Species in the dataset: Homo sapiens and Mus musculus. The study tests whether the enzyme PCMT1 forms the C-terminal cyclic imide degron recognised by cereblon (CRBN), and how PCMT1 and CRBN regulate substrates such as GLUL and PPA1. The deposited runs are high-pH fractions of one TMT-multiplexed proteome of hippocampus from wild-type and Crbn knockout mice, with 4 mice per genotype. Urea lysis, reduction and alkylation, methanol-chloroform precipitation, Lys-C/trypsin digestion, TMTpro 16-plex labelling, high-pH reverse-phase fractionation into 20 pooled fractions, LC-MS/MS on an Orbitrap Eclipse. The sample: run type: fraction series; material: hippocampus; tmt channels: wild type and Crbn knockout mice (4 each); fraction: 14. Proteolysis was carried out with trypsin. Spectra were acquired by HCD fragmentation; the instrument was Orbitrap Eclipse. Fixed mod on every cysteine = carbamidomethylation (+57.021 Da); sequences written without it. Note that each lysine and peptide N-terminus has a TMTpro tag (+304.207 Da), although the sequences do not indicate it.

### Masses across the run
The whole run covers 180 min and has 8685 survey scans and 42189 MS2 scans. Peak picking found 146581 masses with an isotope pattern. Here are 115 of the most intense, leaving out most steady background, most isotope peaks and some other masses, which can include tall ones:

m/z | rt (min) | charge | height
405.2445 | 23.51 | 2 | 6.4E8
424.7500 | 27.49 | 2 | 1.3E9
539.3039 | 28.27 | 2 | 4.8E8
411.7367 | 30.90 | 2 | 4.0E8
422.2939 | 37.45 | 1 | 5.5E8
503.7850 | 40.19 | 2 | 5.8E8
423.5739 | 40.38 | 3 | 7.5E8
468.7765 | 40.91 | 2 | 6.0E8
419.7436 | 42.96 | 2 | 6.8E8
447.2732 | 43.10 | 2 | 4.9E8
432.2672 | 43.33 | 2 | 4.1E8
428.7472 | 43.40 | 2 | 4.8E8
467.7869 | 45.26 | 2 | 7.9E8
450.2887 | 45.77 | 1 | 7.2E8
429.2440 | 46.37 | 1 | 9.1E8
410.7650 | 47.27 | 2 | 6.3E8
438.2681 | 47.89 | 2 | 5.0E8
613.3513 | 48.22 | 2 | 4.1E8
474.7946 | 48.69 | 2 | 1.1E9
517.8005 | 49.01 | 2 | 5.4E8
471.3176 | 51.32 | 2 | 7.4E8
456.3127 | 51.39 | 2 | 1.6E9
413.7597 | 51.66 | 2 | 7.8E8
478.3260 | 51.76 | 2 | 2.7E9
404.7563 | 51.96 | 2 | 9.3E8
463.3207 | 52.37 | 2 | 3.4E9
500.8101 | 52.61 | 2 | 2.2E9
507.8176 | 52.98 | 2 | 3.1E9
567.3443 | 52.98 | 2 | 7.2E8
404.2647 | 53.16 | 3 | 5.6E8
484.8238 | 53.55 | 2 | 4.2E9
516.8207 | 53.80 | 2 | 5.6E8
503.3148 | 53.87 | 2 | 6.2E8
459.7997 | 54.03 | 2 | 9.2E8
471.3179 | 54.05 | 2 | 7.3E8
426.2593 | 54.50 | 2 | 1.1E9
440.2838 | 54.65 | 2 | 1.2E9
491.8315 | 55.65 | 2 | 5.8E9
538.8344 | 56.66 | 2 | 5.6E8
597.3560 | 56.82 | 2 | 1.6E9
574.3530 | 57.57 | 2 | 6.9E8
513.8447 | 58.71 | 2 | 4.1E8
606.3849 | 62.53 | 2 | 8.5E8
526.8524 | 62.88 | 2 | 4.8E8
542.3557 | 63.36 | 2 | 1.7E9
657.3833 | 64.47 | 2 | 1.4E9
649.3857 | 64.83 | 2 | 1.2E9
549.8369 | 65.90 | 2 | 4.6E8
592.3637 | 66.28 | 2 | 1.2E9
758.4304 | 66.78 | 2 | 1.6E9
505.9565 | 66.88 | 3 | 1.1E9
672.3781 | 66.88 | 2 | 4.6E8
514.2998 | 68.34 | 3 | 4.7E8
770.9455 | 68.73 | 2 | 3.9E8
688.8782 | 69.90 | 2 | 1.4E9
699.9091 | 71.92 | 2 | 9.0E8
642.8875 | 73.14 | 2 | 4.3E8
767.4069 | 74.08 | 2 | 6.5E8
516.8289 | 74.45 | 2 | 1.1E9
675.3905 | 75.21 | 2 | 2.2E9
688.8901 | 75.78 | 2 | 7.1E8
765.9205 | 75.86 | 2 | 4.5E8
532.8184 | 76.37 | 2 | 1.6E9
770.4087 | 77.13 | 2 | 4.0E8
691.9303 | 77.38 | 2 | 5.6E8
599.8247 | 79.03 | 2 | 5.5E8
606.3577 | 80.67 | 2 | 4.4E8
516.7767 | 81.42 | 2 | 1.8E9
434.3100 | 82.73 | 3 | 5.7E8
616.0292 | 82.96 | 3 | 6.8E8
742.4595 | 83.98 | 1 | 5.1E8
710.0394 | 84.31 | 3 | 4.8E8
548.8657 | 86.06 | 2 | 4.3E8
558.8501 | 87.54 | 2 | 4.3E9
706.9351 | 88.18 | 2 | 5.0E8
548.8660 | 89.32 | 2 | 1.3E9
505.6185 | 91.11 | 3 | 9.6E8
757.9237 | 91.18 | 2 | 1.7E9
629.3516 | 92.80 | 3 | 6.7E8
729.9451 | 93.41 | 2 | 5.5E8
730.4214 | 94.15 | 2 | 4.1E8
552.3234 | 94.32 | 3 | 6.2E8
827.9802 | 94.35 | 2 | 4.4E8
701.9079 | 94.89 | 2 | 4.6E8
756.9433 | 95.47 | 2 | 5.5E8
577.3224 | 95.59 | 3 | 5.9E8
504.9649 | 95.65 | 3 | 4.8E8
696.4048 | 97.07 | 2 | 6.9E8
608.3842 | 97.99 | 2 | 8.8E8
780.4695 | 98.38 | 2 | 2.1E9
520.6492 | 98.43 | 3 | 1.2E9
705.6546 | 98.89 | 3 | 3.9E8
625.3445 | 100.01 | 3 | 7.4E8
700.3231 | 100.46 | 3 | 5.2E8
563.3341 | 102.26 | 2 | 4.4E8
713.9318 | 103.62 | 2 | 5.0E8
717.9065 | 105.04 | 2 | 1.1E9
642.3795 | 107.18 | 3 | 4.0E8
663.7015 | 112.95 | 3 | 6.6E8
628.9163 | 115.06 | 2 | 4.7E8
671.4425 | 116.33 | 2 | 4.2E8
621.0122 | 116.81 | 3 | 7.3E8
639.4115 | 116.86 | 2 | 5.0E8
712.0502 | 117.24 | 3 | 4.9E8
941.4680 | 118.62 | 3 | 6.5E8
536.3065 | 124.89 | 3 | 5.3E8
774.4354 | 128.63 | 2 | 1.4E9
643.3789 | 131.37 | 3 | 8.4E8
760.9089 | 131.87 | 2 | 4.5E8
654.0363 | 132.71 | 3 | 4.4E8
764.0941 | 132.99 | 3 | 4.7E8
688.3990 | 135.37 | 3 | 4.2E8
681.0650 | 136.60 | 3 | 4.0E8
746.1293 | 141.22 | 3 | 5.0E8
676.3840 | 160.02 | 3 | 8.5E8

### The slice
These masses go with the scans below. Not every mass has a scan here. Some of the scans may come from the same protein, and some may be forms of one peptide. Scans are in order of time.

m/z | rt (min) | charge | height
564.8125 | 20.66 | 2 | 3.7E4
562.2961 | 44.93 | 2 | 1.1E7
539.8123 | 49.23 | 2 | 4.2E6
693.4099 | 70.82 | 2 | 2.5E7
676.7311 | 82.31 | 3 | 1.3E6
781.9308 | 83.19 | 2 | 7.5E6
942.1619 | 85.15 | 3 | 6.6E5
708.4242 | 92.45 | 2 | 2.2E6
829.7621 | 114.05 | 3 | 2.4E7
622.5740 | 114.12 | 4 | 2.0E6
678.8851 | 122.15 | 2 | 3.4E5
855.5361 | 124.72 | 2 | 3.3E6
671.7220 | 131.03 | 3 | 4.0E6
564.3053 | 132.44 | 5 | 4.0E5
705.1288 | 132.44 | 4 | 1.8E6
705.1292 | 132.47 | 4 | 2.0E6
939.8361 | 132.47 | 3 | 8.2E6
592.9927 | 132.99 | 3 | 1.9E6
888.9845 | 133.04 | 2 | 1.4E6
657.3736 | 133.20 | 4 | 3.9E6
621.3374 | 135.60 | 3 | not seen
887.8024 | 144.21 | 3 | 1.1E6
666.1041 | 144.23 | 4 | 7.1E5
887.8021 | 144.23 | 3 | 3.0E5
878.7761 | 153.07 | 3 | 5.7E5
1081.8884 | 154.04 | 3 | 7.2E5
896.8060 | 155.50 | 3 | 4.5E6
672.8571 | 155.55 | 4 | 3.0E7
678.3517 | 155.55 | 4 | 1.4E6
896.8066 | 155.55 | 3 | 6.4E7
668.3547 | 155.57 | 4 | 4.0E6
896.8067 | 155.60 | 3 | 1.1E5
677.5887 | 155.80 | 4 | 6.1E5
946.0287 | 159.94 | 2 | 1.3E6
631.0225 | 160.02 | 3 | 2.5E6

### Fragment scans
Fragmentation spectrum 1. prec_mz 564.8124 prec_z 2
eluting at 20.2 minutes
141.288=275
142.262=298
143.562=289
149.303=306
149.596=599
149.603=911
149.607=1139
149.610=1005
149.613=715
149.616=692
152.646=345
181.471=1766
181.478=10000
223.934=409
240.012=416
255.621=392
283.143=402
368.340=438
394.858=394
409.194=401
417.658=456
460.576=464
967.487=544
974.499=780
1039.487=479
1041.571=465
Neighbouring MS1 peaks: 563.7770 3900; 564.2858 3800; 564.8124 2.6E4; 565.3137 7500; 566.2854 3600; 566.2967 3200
Best match: none found

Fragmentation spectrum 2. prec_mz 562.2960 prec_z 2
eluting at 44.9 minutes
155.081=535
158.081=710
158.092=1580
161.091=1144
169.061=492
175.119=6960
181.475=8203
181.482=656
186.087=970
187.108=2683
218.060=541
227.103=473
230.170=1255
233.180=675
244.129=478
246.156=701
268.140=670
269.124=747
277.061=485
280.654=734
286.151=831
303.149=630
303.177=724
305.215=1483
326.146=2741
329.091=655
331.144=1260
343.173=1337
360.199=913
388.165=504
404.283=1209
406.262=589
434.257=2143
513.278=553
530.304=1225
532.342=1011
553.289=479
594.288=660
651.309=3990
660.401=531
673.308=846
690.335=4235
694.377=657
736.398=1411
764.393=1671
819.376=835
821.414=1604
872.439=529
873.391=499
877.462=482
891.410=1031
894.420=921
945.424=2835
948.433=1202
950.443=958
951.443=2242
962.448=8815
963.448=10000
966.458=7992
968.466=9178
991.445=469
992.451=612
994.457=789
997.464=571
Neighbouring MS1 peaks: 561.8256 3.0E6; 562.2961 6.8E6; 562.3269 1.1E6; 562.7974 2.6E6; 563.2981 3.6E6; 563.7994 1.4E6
Best match: ECGLGQR (confidence 99%)
Annotation: 175.119 (y1); 303.177 (y2); 360.199 (y3); 530.304 (y5); 690.335 (y6); 434.257 (b1); 594.288 (b2); 651.309 (b3); 764.393 (b4); 821.414 (b5); 158.092 (y1-17); 286.151 (y2-17); 343.173 (y3-17); 513.278 (y5-17); 673.308 (y6-17); 406.262 (a1); 736.398 (a4); 553.289 (prec-18^2); 331.144 (internal CGL); 388.165 (internal CGLG); 305.215 (whole tag)

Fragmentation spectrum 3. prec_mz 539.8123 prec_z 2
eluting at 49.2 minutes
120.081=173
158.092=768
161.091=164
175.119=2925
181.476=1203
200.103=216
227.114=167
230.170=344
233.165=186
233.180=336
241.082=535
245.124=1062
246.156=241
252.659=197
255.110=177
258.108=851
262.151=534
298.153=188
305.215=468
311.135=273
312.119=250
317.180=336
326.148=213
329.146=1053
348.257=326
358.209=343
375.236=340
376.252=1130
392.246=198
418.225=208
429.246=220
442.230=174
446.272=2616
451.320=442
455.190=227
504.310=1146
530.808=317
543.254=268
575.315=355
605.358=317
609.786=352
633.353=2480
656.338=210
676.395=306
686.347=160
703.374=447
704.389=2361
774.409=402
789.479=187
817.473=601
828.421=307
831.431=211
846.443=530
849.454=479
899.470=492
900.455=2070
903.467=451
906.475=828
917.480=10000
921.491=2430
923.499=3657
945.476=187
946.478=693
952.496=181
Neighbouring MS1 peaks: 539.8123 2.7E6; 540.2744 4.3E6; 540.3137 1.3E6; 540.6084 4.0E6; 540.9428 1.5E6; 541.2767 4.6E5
Best match: AQEALSR (confidence 99%)
Annotation: 175.119 (y1); 262.151 (y2); 375.236 (y3); 446.272 (y4); 575.315 (y5); 703.374 (y6); 376.252 (b1); 504.310 (b2); 633.353 (b3); 704.389 (b4); 817.473 (b5); 158.092 (y1-17); 245.124 (y2-17); 358.209 (y3-17); 429.246 (y4-17); 686.347 (y6-17); 348.257 (a1); 605.358 (a3); 676.395 (a4); 789.479 (a5); 530.808 (prec-18^2); 311.135 (internal QEA-18); 329.146 (internal QEA); 442.230 (internal QEAL); 305.215 (whole tag)

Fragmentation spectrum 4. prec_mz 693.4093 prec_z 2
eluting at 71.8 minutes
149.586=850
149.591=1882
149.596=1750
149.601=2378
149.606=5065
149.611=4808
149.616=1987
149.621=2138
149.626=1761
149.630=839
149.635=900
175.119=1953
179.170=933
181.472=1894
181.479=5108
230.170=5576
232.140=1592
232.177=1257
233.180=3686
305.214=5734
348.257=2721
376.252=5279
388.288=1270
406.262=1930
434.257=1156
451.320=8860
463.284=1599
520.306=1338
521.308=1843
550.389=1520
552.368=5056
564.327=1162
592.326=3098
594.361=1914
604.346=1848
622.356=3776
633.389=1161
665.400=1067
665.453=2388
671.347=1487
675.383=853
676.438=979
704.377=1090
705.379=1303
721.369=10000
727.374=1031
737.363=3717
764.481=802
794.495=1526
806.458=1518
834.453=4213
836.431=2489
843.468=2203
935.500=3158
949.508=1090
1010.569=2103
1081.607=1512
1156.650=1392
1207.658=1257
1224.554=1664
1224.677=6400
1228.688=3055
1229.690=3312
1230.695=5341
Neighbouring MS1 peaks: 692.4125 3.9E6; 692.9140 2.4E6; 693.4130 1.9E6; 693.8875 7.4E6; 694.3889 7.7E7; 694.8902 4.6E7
Best match: ASEEITK (confidence 99%)
Annotation: 451.320 (y1); 552.368 (y2); 665.453 (y3); 794.495 (y4); 1010.569 (y6); 376.252 (b1); 463.284 (b2); 592.326 (b3); 721.369 (b4); 834.453 (b5); 935.500 (b6); 348.257 (a1); 564.327 (a3); 806.458 (a5); 305.214 (whole tag)

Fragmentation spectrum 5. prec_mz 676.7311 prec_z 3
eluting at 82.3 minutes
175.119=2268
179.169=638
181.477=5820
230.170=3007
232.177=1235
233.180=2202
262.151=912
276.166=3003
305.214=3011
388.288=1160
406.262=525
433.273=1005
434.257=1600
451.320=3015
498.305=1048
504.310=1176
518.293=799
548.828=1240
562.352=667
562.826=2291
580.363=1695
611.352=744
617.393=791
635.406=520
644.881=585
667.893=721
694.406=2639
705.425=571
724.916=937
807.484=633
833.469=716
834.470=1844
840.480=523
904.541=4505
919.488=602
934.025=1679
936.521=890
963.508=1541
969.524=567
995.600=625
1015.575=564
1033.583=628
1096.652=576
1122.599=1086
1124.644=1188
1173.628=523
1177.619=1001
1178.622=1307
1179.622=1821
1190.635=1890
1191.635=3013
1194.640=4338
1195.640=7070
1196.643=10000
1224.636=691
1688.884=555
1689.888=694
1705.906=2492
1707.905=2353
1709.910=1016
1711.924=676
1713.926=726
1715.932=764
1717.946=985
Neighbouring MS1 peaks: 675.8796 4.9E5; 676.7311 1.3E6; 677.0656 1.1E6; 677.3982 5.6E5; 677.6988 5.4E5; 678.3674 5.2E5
Best match: EKEEPLNEK (confidence 99%)
Annotation: 451.320 (y1); 580.363 (y2); 694.406 (y3); 807.484 (y4); 904.541 (y5); 1033.583 (y6); 434.257 (b1); 995.600 (b3); 498.305 (b3^2); 1124.644 (b4); 562.826 (b4^2); 611.352 (b5^2); 667.893 (b6^2); 724.916 (b7^2); 562.352 (y2-18); 1015.575 (y6-18); 406.262 (a1); 1096.652 (a4); 305.214 (whole tag)

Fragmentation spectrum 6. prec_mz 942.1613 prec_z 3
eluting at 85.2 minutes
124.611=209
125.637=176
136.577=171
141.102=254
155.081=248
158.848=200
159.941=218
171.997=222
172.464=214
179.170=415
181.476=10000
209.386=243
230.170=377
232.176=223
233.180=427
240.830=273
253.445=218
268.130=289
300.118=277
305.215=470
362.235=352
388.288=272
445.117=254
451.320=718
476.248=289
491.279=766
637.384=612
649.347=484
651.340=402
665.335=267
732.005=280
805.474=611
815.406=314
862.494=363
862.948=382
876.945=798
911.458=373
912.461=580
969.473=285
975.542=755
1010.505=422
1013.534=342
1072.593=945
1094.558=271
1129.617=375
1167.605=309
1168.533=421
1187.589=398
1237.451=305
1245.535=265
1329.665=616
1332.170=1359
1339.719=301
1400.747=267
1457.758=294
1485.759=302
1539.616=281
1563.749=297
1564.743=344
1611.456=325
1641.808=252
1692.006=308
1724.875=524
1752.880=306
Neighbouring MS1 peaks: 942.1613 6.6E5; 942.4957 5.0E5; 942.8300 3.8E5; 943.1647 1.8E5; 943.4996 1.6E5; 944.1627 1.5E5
Best match: GETGPAGRP(ox)GEVGPP(ox)GPP(ox)GPAGEK (confidence 70%)
Annotation: 451.320 (y1); 637.384 (y3); 805.474 (y5); 862.494 (y6); 975.542 (y7); 1072.593 (y8); 1129.617 (y9); 1339.719 (y11); 1167.605 (y22^2); 362.235 (b1); 491.279 (b2); 649.347 (b4); 1329.665 (b11); 665.335 (b11^2); 1485.759 (b13); 1752.880 (b16); 876.945 (b16^2); 1010.505 (b19^2); 1094.558 (b21^2); 1187.589 (b23^2); 1013.534 (b8-17); 1457.758 (a13); 268.130 (internal GPP(ox)); 300.118 (internal P(ox)GE); 305.215 (whole tag)

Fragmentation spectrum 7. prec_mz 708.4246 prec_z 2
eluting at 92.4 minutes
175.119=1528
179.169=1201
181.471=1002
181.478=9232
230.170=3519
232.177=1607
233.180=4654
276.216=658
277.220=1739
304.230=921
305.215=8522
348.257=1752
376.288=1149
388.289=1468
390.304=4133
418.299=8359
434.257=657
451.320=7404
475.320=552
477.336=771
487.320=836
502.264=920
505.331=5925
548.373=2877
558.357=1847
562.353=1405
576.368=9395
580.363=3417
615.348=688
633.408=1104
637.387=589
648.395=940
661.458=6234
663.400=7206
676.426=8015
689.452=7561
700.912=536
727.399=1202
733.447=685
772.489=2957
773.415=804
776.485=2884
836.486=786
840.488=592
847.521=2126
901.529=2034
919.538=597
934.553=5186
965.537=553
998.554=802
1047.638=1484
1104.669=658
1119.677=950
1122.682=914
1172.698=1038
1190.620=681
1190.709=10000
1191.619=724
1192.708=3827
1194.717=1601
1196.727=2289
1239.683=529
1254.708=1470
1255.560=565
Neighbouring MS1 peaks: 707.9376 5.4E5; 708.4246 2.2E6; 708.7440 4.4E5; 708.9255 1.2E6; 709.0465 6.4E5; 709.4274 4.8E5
Best match: LSAIM(ox)EK (confidence 99%)
Annotation: 451.320 (y1); 580.363 (y2); 727.399 (y3); 840.488 (y4); 998.554 (y6); 418.299 (b1); 505.331 (b2); 576.368 (b3); 689.452 (b4); 836.486 (b5); 965.537 (b6); 562.353 (y2-18); 663.400 (y3-64); 776.485 (y4-64); 847.521 (y5-64); 934.553 (y6-64); 487.320 (b2-18); 558.357 (b3-18); 772.489 (b5-64); 901.529 (b6-64); 390.304 (a1); 477.336 (a2); 548.373 (a3); 661.458 (a4); 676.426 (prec-64^2); 305.215 (whole tag)

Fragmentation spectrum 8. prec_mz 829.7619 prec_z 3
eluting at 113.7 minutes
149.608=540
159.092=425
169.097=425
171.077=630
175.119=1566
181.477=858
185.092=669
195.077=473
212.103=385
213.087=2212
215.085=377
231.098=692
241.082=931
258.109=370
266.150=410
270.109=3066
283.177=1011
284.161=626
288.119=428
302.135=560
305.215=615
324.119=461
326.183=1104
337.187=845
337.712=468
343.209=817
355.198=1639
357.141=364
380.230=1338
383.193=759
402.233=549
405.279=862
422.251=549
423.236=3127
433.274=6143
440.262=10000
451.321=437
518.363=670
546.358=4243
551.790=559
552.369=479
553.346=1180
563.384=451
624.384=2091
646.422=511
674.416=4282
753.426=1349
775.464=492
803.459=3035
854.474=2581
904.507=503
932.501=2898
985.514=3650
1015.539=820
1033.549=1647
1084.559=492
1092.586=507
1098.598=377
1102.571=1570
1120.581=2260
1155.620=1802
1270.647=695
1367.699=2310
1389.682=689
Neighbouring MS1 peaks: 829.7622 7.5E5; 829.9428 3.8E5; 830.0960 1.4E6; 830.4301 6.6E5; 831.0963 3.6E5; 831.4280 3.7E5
Best match: QLQEETSPDGIMTEALPPAR (confidence 99%)
Annotation: 175.119 (y1); 343.209 (y3); 440.262 (y4); 553.346 (y5); 624.384 (y6); 753.426 (y7); 854.474 (y8); 985.514 (y9); 1098.598 (y10); 1155.620 (y11); 1270.647 (y12); 1367.699 (y13); 433.274 (b1); 546.358 (b2); 674.416 (b3); 803.459 (b4); 932.501 (b5); 1033.549 (b6); 1120.581 (b7); 1389.682 (b10); 326.183 (y3-17); 422.251 (y4-18); 423.236 (y4-17); 1015.539 (b6-18); 1102.571 (b7-18); 405.279 (a1); 518.363 (a2); 646.422 (a3); 775.464 (a4); 904.507 (a5); 1092.586 (a7); 169.097 (internal PA); 185.092 (internal SP); 213.087 (internal PD); 231.098 (internal ET); 258.109 (internal QE); 266.150 (internal PPA); 270.109 (internal PDG); 302.135 (internal TEA); 357.141 (internal SPDG); 383.193 (internal PDGI); 305.215 (whole tag)

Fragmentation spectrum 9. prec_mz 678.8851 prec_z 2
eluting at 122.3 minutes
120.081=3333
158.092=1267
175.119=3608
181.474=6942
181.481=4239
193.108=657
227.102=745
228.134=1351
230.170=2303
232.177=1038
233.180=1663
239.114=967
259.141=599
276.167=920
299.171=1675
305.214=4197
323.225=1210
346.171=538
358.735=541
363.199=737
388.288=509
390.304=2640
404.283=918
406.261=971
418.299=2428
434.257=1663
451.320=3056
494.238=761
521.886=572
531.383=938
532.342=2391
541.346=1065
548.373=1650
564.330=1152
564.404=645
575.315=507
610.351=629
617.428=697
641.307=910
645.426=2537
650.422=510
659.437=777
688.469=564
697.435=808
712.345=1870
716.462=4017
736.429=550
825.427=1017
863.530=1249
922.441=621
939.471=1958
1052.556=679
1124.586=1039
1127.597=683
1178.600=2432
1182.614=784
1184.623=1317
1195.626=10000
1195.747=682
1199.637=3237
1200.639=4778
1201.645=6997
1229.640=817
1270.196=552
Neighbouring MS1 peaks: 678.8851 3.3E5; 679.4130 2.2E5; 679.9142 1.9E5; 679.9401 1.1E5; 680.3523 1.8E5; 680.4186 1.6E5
Best match: INLAFMSTR (confidence 99%)
Annotation: 175.119 (y1); 276.167 (y2); 363.199 (y3); 494.238 (y4); 641.307 (y5); 712.345 (y6); 825.427 (y7); 939.471 (y8); 418.299 (b1); 532.342 (b2); 645.426 (b3); 716.462 (b4); 863.530 (b5); 158.092 (y1-17); 259.141 (y2-17); 346.171 (y3-17); 922.441 (y8-17); 390.304 (a1); 617.428 (a3); 688.469 (a4); 299.171 (internal NLA); 120.081 (immonium F); 305.214 (whole tag)

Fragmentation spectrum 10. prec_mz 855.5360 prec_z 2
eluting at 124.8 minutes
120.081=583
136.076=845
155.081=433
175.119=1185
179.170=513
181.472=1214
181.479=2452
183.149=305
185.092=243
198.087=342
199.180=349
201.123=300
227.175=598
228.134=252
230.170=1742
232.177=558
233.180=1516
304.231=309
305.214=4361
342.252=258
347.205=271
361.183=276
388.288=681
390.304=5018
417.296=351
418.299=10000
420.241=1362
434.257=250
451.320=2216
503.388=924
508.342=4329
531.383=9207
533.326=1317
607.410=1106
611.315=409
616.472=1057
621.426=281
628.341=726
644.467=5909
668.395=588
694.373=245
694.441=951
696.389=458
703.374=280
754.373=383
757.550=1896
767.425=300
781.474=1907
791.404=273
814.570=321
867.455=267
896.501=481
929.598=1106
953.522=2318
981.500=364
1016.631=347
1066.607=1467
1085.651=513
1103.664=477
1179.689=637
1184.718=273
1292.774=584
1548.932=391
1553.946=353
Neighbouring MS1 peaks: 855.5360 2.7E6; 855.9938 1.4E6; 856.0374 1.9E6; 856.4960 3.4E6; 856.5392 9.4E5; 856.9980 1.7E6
Best match: ILIIGN(deam)SSVGK (confidence 50%); LLIIGN(deam)SSVGK (confidence 25%); LLLIGN(deam)SSVGK (confidence 25%)
The sequence fits with Ile and with Leu.
Annotation for the leading candidate: 451.320 (y1); 508.342 (y2); 607.410 (y3); 694.441 (y4); 781.474 (y5); 896.501 (y6); 953.522 (y7); 1066.607 (y8); 1179.689 (y9); 1292.774 (y10); 418.299 (b1); 531.383 (b2); 644.467 (b3); 757.550 (b4); 814.570 (b5); 929.598 (b6); 1016.631 (b7); 1103.664 (b8); 1085.651 (b8-18); 1184.718 (b9-18); 390.304 (a1); 503.388 (a2); 616.472 (a3); 199.180 (internal LI-28); 227.175 (internal LI); 305.214 (whole tag)

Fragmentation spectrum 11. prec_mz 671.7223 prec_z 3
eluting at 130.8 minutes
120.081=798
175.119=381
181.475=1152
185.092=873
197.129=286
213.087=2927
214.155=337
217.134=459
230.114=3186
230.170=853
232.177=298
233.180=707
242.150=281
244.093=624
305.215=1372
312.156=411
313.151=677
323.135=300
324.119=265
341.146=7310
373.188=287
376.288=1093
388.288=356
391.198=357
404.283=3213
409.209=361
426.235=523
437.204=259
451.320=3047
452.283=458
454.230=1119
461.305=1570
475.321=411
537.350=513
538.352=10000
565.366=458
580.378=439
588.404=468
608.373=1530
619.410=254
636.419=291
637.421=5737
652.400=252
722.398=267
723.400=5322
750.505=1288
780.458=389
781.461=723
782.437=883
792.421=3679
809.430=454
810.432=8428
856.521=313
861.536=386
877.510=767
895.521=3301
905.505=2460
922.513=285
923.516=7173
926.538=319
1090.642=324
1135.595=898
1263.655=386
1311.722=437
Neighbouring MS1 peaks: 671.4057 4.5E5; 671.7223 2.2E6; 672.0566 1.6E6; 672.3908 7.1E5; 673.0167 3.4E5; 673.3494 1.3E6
Best match: VGFDSLPDQLVSK (confidence 99%)
Annotation: 451.320 (y1); 538.352 (y2); 637.421 (y3); 750.505 (y4); 1090.642 (y7); 404.283 (b1); 461.305 (b2); 608.373 (b3); 723.400 (b4); 810.432 (b5); 923.516 (b6); 1135.595 (b8); 1263.655 (b9); 619.410 (y3-18); 861.536 (y5-17); 792.421 (b5-18); 905.505 (b6-18); 376.288 (a1); 580.378 (a3); 782.437 (a5); 895.521 (a6); 185.092 (internal PD-28); 213.087 (internal PD); 214.155 (internal QL-28); 242.150 (internal QL); 244.093 (internal DQ); 341.146 (internal PDQ); 454.230 (internal LPDQ); 120.081 (immonium F); 305.215 (whole tag)

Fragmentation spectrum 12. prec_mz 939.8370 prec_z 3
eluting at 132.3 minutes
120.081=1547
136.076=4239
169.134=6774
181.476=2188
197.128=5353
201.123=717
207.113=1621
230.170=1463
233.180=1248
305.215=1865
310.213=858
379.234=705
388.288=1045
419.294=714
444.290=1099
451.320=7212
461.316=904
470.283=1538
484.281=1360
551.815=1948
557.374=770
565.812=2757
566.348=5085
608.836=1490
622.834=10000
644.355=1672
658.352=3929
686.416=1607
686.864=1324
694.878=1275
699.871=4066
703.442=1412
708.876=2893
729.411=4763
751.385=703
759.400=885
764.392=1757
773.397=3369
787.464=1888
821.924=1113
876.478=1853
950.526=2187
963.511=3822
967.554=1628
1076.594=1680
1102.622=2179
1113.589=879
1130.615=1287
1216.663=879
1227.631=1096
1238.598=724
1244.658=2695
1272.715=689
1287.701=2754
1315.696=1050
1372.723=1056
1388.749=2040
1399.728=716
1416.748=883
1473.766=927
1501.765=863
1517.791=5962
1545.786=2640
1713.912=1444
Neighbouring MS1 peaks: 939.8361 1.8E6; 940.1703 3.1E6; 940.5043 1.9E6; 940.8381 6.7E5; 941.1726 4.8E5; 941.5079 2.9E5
Best match: RLETYYNATEPVISFYDK (confidence 99%)
Annotation: 451.320 (y1); 566.348 (y2); 729.411 (y3); 876.478 (y4); 963.511 (y5); 1076.594 (y6); 1272.715 (y8); 461.316 (b1); 703.442 (b3); 967.554 (b5); 484.281 (b5^2); 1130.615 (b6); 565.812 (b6^2); 1244.658 (b7); 622.834 (b7^2); 1315.696 (b8); 658.352 (b8^2); 1416.748 (b9); 708.876 (b9^2); 1545.786 (b10); 773.397 (b10^2); 821.924 (b11^2); 557.374 (b2-17); 686.416 (b3-17); 787.464 (b4-17); 950.526 (b5-17); 1113.589 (b6-17); 1227.631 (b7-17); 1399.728 (b9-17); 699.871 (b9-18^2); 764.392 (b10-18^2); 1102.622 (a6); 1216.663 (a7); 1287.701 (a8); 1388.749 (a9); 1517.791 (a10); 169.134 (internal PV-28); 197.128 (internal PV); 201.123 (internal IS); 310.213 (internal PVI); 120.081 (immonium F); 136.076 (immonium Y); 305.215 (whole tag)

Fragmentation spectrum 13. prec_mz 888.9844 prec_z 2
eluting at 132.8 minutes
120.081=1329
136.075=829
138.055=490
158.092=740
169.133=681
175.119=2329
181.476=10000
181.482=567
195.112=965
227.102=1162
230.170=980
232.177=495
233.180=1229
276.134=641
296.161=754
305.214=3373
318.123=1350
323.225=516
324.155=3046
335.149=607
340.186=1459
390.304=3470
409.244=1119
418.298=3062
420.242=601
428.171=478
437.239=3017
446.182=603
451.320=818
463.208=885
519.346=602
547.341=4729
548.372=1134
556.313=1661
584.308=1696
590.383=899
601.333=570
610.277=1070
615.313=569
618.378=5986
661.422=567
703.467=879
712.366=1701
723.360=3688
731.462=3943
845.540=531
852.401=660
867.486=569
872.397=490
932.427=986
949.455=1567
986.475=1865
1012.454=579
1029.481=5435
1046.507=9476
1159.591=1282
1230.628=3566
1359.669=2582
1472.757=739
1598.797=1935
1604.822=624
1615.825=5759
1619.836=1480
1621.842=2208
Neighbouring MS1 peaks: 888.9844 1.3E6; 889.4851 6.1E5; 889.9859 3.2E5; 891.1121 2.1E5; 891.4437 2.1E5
Best match: IEALPPELFQCR (confidence 99%)
Annotation: 175.119 (y1); 335.149 (y2); 463.208 (y3); 610.277 (y4); 723.360 (y5); 852.401 (y6); 949.455 (y7); 1046.507 (y8); 1159.591 (y9); 1230.628 (y10); 1359.669 (y11); 418.298 (b1); 547.341 (b2); 618.378 (b3); 731.462 (b4); 158.092 (y1-17); 318.123 (y2-17); 446.182 (y3-17); 932.427 (y7-17); 1029.481 (y8-17); 390.304 (a1); 519.346 (a2); 590.383 (a3); 703.467 (a4); 195.112 (internal PP); 227.102 (internal PE); 276.134 (internal FQ); 324.155 (internal PPE); 340.186 (internal PEL); 437.239 (internal LPPE); 584.308 (internal PPELF); 615.313 (internal PELFQ); 712.366 (internal PPELFQ); 120.081 (immonium F); 305.214 (whole tag)

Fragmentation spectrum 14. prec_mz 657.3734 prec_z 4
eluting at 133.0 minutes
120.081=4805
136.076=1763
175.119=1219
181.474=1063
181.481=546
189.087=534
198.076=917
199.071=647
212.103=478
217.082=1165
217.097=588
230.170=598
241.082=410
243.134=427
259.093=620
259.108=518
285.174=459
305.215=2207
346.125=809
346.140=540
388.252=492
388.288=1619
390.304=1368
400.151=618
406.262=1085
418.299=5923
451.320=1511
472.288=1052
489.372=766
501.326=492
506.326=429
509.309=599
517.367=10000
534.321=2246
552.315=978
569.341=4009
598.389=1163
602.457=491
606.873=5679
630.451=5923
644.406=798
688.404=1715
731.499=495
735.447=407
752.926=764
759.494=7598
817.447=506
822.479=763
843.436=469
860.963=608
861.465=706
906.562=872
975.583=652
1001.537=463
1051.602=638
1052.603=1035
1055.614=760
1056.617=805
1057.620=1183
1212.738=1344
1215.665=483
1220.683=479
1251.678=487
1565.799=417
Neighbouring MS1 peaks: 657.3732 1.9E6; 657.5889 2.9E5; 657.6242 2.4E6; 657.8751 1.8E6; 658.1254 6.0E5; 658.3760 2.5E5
Best match: LVIEFSEEYPNKPPTVR (confidence 99%)
Annotation: 175.119 (y1); 472.288 (y4); 569.341 (y5); 285.174 (y5^2); 501.326 (y6^2); 1212.738 (y8); 606.873 (y8^2); 688.404 (y9^2); 752.926 (y10^2); 817.447 (y11^2); 860.963 (y12^2); 418.299 (b1); 517.367 (b2); 630.451 (b3); 759.494 (b4); 906.562 (b5); 1251.678 (b8); 552.315 (y5-17); 975.583 (b6-18); 390.304 (a1); 489.372 (a2); 602.457 (a3); 731.499 (a4); 189.087 (internal SE-28); 199.071 (internal SE-18); 212.103 (internal PN); 217.082 (internal SE); 241.082 (internal EE-18); 243.134 (internal IE); 259.093 (internal EE); 346.125 (internal SEE); 644.406 (internal PNK); 120.081 (immonium F); 136.076 (immonium Y); 305.215 (whole tag); 861.465 (y12^2 isotope)

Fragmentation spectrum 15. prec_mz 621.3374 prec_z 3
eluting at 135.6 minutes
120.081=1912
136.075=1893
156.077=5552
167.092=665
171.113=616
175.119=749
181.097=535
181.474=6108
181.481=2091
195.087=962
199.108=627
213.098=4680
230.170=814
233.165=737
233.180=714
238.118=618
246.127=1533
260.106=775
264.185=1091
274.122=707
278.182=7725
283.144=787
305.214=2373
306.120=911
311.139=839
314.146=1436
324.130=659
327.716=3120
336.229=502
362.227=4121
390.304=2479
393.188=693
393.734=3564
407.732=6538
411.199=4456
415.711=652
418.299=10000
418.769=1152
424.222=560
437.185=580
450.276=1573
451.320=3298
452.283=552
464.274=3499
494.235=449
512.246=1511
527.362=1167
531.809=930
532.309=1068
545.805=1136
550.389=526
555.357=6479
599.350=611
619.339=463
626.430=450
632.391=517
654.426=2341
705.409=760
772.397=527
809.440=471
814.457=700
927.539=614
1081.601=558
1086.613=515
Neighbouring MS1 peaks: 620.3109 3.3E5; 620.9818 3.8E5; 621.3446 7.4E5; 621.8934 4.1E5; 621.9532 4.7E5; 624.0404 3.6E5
Best match: IHVCLYFITPTGH (confidence 99%)
Annotation: 156.077 (y1); 213.098 (y2); 314.146 (y3); 411.199 (y4); 512.246 (y5); 772.397 (y7); 418.299 (b1); 555.357 (b2); 278.182 (b2^2); 654.426 (b3); 327.716 (b3^2); 814.457 (b4); 407.732 (b4^2); 927.539 (b5); 464.274 (b5^2); 545.805 (b6^2); 619.339 (b7^2); 195.087 (y2-18); 393.188 (y4-18); 494.235 (y5-18); 390.304 (a1); 527.362 (a2); 626.430 (a3); 171.113 (internal TP-28); 181.097 (internal TP-18); 199.108 (internal TP); 246.127 (internal CL-28); 260.106 (internal VC); 274.122 (internal CL); 283.144 (internal YF-28); 311.139 (internal YF); 424.222 (internal LYF); 437.185 (internal CLY); 120.081 (immonium F); 136.075 (immonium Y); 305.214 (whole tag)

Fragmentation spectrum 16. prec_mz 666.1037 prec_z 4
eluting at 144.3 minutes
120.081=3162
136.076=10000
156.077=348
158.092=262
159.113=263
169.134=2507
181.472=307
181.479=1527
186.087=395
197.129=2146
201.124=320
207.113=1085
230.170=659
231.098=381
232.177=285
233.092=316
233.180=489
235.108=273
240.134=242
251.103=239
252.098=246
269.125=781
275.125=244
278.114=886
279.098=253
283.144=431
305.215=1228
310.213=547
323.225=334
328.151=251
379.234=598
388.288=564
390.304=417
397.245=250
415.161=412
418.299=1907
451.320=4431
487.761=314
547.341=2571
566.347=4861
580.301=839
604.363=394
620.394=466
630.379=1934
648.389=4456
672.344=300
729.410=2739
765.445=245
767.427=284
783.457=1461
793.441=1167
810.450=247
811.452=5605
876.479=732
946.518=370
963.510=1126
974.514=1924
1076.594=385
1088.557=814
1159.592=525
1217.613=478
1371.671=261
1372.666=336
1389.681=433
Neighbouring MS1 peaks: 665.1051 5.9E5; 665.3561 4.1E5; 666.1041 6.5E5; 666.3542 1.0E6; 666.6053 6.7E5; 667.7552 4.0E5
Relative to scan 12, this peptide measures about 156.10 Da lighter. Shared peaks include that scan's y1, y2, y3, y4, y5 and y6. Moved by the same mass: that scan's b3 to 547.341 (b2 here), b5 to 811.452 (b4 here), b6 to 974.514 (b5 here), b7 to 1088.557 (b6 here), b8 to 1159.592 (b7 here).
Best match: LETYYNATEPVISFYDK (confidence 99%)
Annotation: 451.320 (y1); 566.347 (y2); 729.410 (y3); 876.479 (y4); 963.510 (y5); 1076.594 (y6); 418.299 (b1); 547.341 (b2); 648.389 (b3); 811.452 (b4); 974.514 (b5); 1088.557 (b6); 1159.592 (b7); 1389.681 (b9); 630.379 (b3-18); 793.441 (b4-18); 1371.671 (b9-18); 1372.666 (b9-17); 390.304 (a1); 620.394 (a3); 783.457 (a4); 946.518 (a5); 158.092 (internal NA-28); 169.134 (internal PV-28); 186.087 (internal NA); 197.129 (internal PV); 201.124 (internal IS); 207.113 (internal SF-28); 231.098 (internal ET); 235.108 (internal SF); 251.103 (internal YD-28); 278.114 (internal YN); 279.098 (internal YD); 310.213 (internal PVI); 328.151 (internal TEP); 397.245 (internal PVIS); 120.081 (immonium F); 136.076 (immonium Y); 305.215 (whole tag)

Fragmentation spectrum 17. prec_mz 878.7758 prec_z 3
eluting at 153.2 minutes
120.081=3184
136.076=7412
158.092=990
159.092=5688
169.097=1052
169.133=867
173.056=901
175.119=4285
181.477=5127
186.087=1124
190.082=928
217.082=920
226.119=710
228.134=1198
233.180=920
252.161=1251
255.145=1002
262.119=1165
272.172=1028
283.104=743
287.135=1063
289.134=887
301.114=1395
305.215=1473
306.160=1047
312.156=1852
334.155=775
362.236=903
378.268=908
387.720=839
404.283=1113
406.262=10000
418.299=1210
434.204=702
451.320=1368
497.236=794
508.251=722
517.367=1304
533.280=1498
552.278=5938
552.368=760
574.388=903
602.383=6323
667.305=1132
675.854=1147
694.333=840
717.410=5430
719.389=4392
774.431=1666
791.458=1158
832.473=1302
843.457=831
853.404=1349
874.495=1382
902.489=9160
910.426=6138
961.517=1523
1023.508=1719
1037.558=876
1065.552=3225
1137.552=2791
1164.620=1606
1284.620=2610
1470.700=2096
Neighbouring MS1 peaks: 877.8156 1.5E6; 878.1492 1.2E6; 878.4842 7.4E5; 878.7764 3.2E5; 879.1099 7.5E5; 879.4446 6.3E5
Best match: TPVDGQYVWFNIGSVDTFER (confidence 99%)
Annotation: 175.119 (y1); 226.119 (y3^2); 552.278 (y4); 667.305 (y5); 334.155 (y5^2); 853.404 (y7); 910.426 (y8); 1023.508 (y9); 1137.552 (y10); 1284.620 (y11); 1470.700 (y12); 406.262 (b1); 602.383 (b3); 717.410 (b4); 774.431 (b5); 902.489 (b6); 1065.552 (b7); 1164.620 (b8); 158.092 (y1-17); 287.135 (y2-17); 434.204 (y3-17); 378.268 (a1); 574.388 (a3); 874.495 (a6); 1037.558 (a7); 173.056 (internal DG); 186.087 (internal GQ); 217.082 (internal DT); 228.134 (internal NI); 262.119 (internal FN); 301.114 (internal DGQ); 312.156 (internal PVD); 497.236 (internal PVDGQ); 120.081 (immonium F); 136.076 (immonium Y); 159.092 (immonium W); 305.215 (whole tag)

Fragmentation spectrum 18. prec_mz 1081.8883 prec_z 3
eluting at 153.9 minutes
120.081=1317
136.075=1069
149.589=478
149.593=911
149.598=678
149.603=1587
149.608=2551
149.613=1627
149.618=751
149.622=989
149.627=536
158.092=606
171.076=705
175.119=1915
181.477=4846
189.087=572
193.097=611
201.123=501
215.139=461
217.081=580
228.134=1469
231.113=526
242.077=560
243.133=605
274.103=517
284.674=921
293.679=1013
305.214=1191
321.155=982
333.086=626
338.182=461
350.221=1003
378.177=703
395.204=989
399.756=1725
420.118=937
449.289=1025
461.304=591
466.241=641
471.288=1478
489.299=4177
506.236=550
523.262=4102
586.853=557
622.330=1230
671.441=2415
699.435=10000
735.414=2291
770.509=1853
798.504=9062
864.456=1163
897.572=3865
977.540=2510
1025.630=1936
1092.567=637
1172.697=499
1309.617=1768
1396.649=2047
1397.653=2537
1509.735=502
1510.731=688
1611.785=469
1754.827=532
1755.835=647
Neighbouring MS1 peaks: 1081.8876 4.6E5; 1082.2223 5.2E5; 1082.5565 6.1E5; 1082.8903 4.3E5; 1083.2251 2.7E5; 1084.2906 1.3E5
Best match: PSPLVVQFTSEGSTLSGCDIELVGAGYR (confidence 99%)
Annotation: 175.119 (y1); 338.182 (y2); 395.204 (y3); 466.241 (y4); 523.262 (y5); 622.330 (y6); 735.414 (y7); 864.456 (y8); 977.540 (y9); 1092.567 (y10); 1309.617 (y12); 1396.649 (y13); 1509.735 (y14); 1754.827 (y17); 489.299 (b2); 699.435 (b4); 798.504 (b5); 897.572 (b6); 1025.630 (b7); 1172.697 (b8); 158.092 (y1-17); 321.155 (y2-17); 378.177 (y3-17); 506.236 (y5-17); 471.288 (b2-18); 461.304 (a2); 671.441 (a4); 770.509 (a5); 171.076 (internal TS-18); 189.087 (internal TS); 201.123 (internal LS); 215.139 (internal TL); 217.081 (internal SE); 228.134 (internal VQ); 243.133 (internal IE); 274.103 (internal SEG); 333.086 (internal GCD); 420.118 (internal SGCD); 120.081 (immonium F); 136.075 (immonium Y); 305.214 (whole tag); 1397.653 (y13 isotope); 1510.731 (y14 isotope); 1755.835 (y17 isotope)

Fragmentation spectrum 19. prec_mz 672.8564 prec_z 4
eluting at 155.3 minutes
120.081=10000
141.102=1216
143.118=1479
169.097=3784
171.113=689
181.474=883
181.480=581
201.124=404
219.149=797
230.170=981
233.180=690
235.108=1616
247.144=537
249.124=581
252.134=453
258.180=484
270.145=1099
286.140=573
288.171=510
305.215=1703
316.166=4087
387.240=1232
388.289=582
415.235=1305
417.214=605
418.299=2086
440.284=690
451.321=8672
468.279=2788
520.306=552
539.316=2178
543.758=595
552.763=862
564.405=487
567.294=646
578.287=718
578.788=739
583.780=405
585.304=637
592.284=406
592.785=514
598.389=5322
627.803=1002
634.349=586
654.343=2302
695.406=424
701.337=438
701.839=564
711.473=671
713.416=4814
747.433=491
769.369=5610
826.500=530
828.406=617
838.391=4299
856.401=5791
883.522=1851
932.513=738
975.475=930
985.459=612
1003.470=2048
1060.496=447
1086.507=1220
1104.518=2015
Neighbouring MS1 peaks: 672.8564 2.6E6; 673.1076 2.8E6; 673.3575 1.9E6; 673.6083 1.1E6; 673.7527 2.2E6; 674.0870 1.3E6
Best match: YADDSFTPAFVSTVGIDFK (confidence 99%)
Annotation: 451.321 (y1); 598.389 (y2); 713.416 (y3); 826.500 (y4); 883.522 (y5); 468.279 (b1); 539.316 (b2); 654.343 (b3); 769.369 (b4); 856.401 (b5); 1003.470 (b6); 1104.518 (b7); 695.406 (y3-18); 838.391 (b5-18); 985.459 (b6-18); 1086.507 (b7-18); 440.284 (a1); 828.406 (a5); 975.475 (a6); 141.102 (internal PA-28); 143.118 (internal GI-28); 169.097 (internal PA); 171.113 (internal GI); 201.124 (internal TV); 219.149 (internal FV-28); 235.108 (internal SF); 247.144 (internal FV); 249.124 (internal FT); 252.134 (internal TPA-18); 270.145 (internal TPA); 286.140 (internal GID); 316.166 (internal PAF); 415.235 (internal PAFV); 417.214 (internal FTPA); 120.081 (immonium F); 305.215 (whole tag)

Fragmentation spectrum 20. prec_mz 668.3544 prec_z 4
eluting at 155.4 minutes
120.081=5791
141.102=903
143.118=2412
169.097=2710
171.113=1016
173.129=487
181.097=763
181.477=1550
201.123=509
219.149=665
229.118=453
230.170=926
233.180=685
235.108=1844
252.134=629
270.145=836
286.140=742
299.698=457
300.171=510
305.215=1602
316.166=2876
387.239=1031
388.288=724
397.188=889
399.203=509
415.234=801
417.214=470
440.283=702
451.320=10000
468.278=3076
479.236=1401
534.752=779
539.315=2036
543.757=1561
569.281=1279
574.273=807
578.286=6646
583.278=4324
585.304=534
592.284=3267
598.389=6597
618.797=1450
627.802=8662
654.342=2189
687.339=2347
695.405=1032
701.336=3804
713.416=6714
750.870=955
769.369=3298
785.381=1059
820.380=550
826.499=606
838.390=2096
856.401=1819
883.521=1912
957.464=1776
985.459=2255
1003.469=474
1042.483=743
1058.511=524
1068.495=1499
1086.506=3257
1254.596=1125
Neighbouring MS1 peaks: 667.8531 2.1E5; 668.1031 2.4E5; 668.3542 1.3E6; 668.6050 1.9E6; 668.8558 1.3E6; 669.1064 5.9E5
Best match: not identified

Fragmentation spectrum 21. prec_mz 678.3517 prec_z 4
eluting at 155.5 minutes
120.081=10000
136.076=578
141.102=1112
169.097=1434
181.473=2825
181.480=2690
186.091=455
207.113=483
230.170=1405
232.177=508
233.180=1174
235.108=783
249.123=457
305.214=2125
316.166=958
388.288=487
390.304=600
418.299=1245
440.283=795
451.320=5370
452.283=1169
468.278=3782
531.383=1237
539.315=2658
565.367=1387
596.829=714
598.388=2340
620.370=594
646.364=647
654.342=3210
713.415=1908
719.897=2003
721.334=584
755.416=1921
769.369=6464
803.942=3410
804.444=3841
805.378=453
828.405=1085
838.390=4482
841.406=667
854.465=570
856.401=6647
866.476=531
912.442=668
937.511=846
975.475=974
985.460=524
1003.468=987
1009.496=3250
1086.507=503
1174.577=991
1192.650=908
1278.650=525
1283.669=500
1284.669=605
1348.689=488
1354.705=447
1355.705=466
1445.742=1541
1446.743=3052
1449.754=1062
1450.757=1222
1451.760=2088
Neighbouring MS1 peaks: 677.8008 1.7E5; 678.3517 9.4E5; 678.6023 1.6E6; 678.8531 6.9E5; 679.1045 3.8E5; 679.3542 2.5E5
Against scan 19, the neutral mass is about 21.98 Da heavier. The peaks in common include scan 19's b1, b2, b3, b4, b5, b6, y1 and y2.
Best match: YADDSFTPAFVSTVGIDFK + a sodium ion in place of a proton (+21.982 Da) (site open) (confidence 90%)
Annotation: 451.320 (y1); 598.388 (y2); 1192.650 (y8); 596.829 (y8^2); 646.364 (y9^2); 719.897 (y10^2); 755.416 (y11^2); 803.942 (y12^2); 854.465 (y13^2); 468.278 (b1); 539.315 (b2); 654.342 (b3); 769.369 (b4); 856.401 (b5); 1003.468 (b6); 838.390 (b5-18); 985.460 (b6-18); 1086.507 (b7-18); 440.283 (a1); 828.405 (a5); 975.475 (a6); 1355.705 (prec^2); 141.102 (internal PA-28); 169.097 (internal PA); 207.113 (internal SF-28); 235.108 (internal SF); 249.123 (internal FT); 316.166 (internal PAF); 120.081 (immonium F); 136.076 (immonium Y); 305.214 (whole tag); 804.444 (y12^2 isotope)

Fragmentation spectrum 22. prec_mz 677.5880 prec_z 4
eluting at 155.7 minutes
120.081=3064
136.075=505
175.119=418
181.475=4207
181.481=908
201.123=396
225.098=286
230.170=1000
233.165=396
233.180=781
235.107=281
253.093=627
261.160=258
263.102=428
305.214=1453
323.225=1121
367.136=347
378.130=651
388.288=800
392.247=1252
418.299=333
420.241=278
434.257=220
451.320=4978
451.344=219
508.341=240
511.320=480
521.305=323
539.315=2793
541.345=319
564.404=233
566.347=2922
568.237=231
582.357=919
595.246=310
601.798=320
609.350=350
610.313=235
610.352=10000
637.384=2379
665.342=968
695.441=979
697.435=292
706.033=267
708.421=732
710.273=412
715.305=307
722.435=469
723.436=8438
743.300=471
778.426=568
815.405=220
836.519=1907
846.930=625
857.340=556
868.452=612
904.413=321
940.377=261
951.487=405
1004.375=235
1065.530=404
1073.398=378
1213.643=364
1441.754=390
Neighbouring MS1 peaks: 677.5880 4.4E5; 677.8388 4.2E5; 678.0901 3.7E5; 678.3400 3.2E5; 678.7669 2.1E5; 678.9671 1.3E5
Best match: SFALLFDDIDHNM(ox)CAADK (confidence 99%)
Annotation: 451.320 (y1); 566.347 (y2); 637.384 (y3); 708.421 (y4); 868.452 (y5); 392.247 (b1); 539.315 (b2); 610.352 (b3); 723.436 (b4); 836.519 (b5); 1213.643 (b8); 1441.754 (b10); 846.930 (b12^2); 951.487 (y6-64); 1065.530 (y7-64); 521.305 (b2-18); 511.320 (a2); 582.357 (a3); 695.441 (a4); 225.098 (internal DH-28); 233.165 (internal LF-28); 235.107 (internal FD-28); 253.093 (internal DH); 261.160 (internal LF); 263.102 (internal FD); 367.136 (internal DHN); 378.130 (internal FDD); 120.081 (immonium F); 305.214 (whole tag)

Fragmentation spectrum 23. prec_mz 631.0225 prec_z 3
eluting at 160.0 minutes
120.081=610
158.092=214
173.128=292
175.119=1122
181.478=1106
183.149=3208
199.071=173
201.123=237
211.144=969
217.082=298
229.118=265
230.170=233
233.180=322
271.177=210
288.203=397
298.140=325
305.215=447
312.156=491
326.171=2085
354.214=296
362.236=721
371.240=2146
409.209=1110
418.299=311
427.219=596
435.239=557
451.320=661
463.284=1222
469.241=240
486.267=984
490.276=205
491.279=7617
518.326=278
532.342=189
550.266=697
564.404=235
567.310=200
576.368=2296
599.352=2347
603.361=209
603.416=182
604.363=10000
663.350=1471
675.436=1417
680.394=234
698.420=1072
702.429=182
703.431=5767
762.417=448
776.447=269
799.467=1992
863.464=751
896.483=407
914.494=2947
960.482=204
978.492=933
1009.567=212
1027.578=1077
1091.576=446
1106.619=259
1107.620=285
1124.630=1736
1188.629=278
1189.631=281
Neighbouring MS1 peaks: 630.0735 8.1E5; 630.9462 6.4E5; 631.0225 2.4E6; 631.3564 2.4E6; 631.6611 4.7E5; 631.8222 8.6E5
Best match: GELVPLDTVLDM(ox)LR (confidence 99%)
Annotation: 175.119 (y1); 288.203 (y2); 435.239 (y3); 550.266 (y4); 663.350 (y5); 762.417 (y6); 863.464 (y7); 978.492 (y8); 1091.576 (y9); 1188.629 (y10); 362.236 (b1); 491.279 (b2); 604.363 (b3); 703.431 (b4); 158.092 (y1-17); 271.177 (y2-17); 371.240 (y3-64); 486.267 (y4-64); 599.352 (y5-64); 698.420 (y6-64); 799.467 (y7-64); 914.494 (y8-64); 960.482 (y8-18); 1027.578 (y9-64); 1124.630 (y10-64); 463.284 (a2); 576.368 (a3); 675.436 (a4); 173.128 (internal TV-28); 183.149 (internal PL-28); 199.071 (internal DT-18); 201.123 (internal TV); 211.144 (internal PL); 217.082 (internal DT); 229.118 (internal LD); 326.171 (internal PLD); 427.219 (internal PLDT); 305.215 (whole tag); 1189.631 (y10 isotope)

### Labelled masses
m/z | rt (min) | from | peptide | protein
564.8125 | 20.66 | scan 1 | unassigned | -
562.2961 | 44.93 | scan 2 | ECGLGQR | Sgip1
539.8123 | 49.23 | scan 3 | AQEALSR | Hip1r
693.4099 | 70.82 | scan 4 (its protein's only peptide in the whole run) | ASEEITK | Zranb3 (or a close relative) (rests on one peptide)
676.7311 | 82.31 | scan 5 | EKEEPLNEK | Afg3l2
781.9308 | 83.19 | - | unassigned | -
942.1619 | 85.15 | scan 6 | GETGPAGRP(ox)GEVGPP(ox)GPP(ox)GPAGEK (uncertain) | Col1a1, if the peptide is right
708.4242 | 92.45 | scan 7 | LSAIM(ox)EK | Ak1
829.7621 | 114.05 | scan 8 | QLQEETSPDGIMTEALPPAR | Ndufb9
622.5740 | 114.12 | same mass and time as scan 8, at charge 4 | QLQEETSPDGIMTEALPPAR | Ndufb9
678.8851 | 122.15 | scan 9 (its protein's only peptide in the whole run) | INLAFMSTR | Atg13 (rests on one peptide)
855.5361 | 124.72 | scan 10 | ILIIGN(deam)SSVGK (I or L uncertain) | Rab3a (or a close relative)
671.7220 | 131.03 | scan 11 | VGFDSLPDQLVSK | Septin8
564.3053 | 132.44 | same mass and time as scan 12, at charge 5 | RLETYYNATEPVISFYDK | Ak1
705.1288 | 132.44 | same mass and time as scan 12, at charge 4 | RLETYYNATEPVISFYDK | Ak1
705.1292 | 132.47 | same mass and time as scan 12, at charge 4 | RLETYYNATEPVISFYDK | Ak1
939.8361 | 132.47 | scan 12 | RLETYYNATEPVISFYDK | Ak1
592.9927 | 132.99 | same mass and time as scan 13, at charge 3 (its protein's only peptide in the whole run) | IEALPPELFQCR | Lrrc8a (rests on one peptide)
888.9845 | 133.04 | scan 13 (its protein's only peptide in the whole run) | IEALPPELFQCR | Lrrc8a (rests on one peptide)
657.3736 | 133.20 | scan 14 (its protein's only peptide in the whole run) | LVIEFSEEYPNKPPTVR | Ube2b (rests on one peptide)
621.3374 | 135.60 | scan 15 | IHVCLYFITPTGH | Septin8 (or a close relative)
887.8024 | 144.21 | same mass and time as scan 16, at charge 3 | LETYYNATEPVISFYDK | Ak1
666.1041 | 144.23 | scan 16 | LETYYNATEPVISFYDK | Ak1
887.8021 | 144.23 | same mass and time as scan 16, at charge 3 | LETYYNATEPVISFYDK | Ak1
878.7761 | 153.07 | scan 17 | TPVDGQYVWFNIGSVDTFER | Afg3l2
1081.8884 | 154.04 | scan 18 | PSPLVVQFTSEGSTLSGCDIELVGAGYR | Sgip1
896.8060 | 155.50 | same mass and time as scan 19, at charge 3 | YADDSFTPAFVSTVGIDFK | Rab3a (or a close relative)
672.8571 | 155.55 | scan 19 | YADDSFTPAFVSTVGIDFK | Rab3a (or a close relative)
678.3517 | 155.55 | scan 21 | YADDSFTPAFVSTVGIDFK with a sodium ion in place of a proton (+21.982 Da); the site is not settled | Rab3a (or a close relative)
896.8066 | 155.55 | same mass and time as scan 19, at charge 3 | YADDSFTPAFVSTVGIDFK | Rab3a (or a close relative)
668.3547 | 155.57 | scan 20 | unassigned | -
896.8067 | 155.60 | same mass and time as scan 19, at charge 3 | YADDSFTPAFVSTVGIDFK | Rab3a (or a close relative)
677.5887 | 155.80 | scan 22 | SFALLFDDIDHNM(ox)CAADK | Oga
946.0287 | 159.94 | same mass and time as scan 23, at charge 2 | GELVPLDTVLDM(ox)LR | Ak1
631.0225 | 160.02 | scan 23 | GELVPLDTVLDM(ox)LR | Ak1

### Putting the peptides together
- Scans 2 and 18: 2 peptides of SH3-containing GRB2-like protein 3-interacting protein 1 (Sgip1, Q8VD37). These scans cover residues 401-407 and 762-789 of its 806 residues.
- Scans 5 and 17: 2 peptides of Mitochondrial inner membrane m-AAA protease component AFG3L2 (Afg3l2, Q8JZQ2). These scans cover residues 204-223 and 791-799 of its 802 residues.
- Scans 7, 12, 16 and 23: 4 peptides of Adenylate kinase isoenzyme 1 (Ak1, Q9R0Y5). These scans cover residues 57-77 and 149-166 of its 194 residues.
- Scans 10, 19 and 21: 2 peptides of Ras-related protein Rab-3A (Rab3a, P63011). These scans cover residues 25-35 and 42-60 of its 220 residues. Each could also come from a close relative.
- Scans 11 and 15: 2 peptides of Septin-8 (Septin8, Q8CHH9). These scans cover residues 25-37 and 150-162 of its 429 residues. 1 of the peptides could also come from a close relative.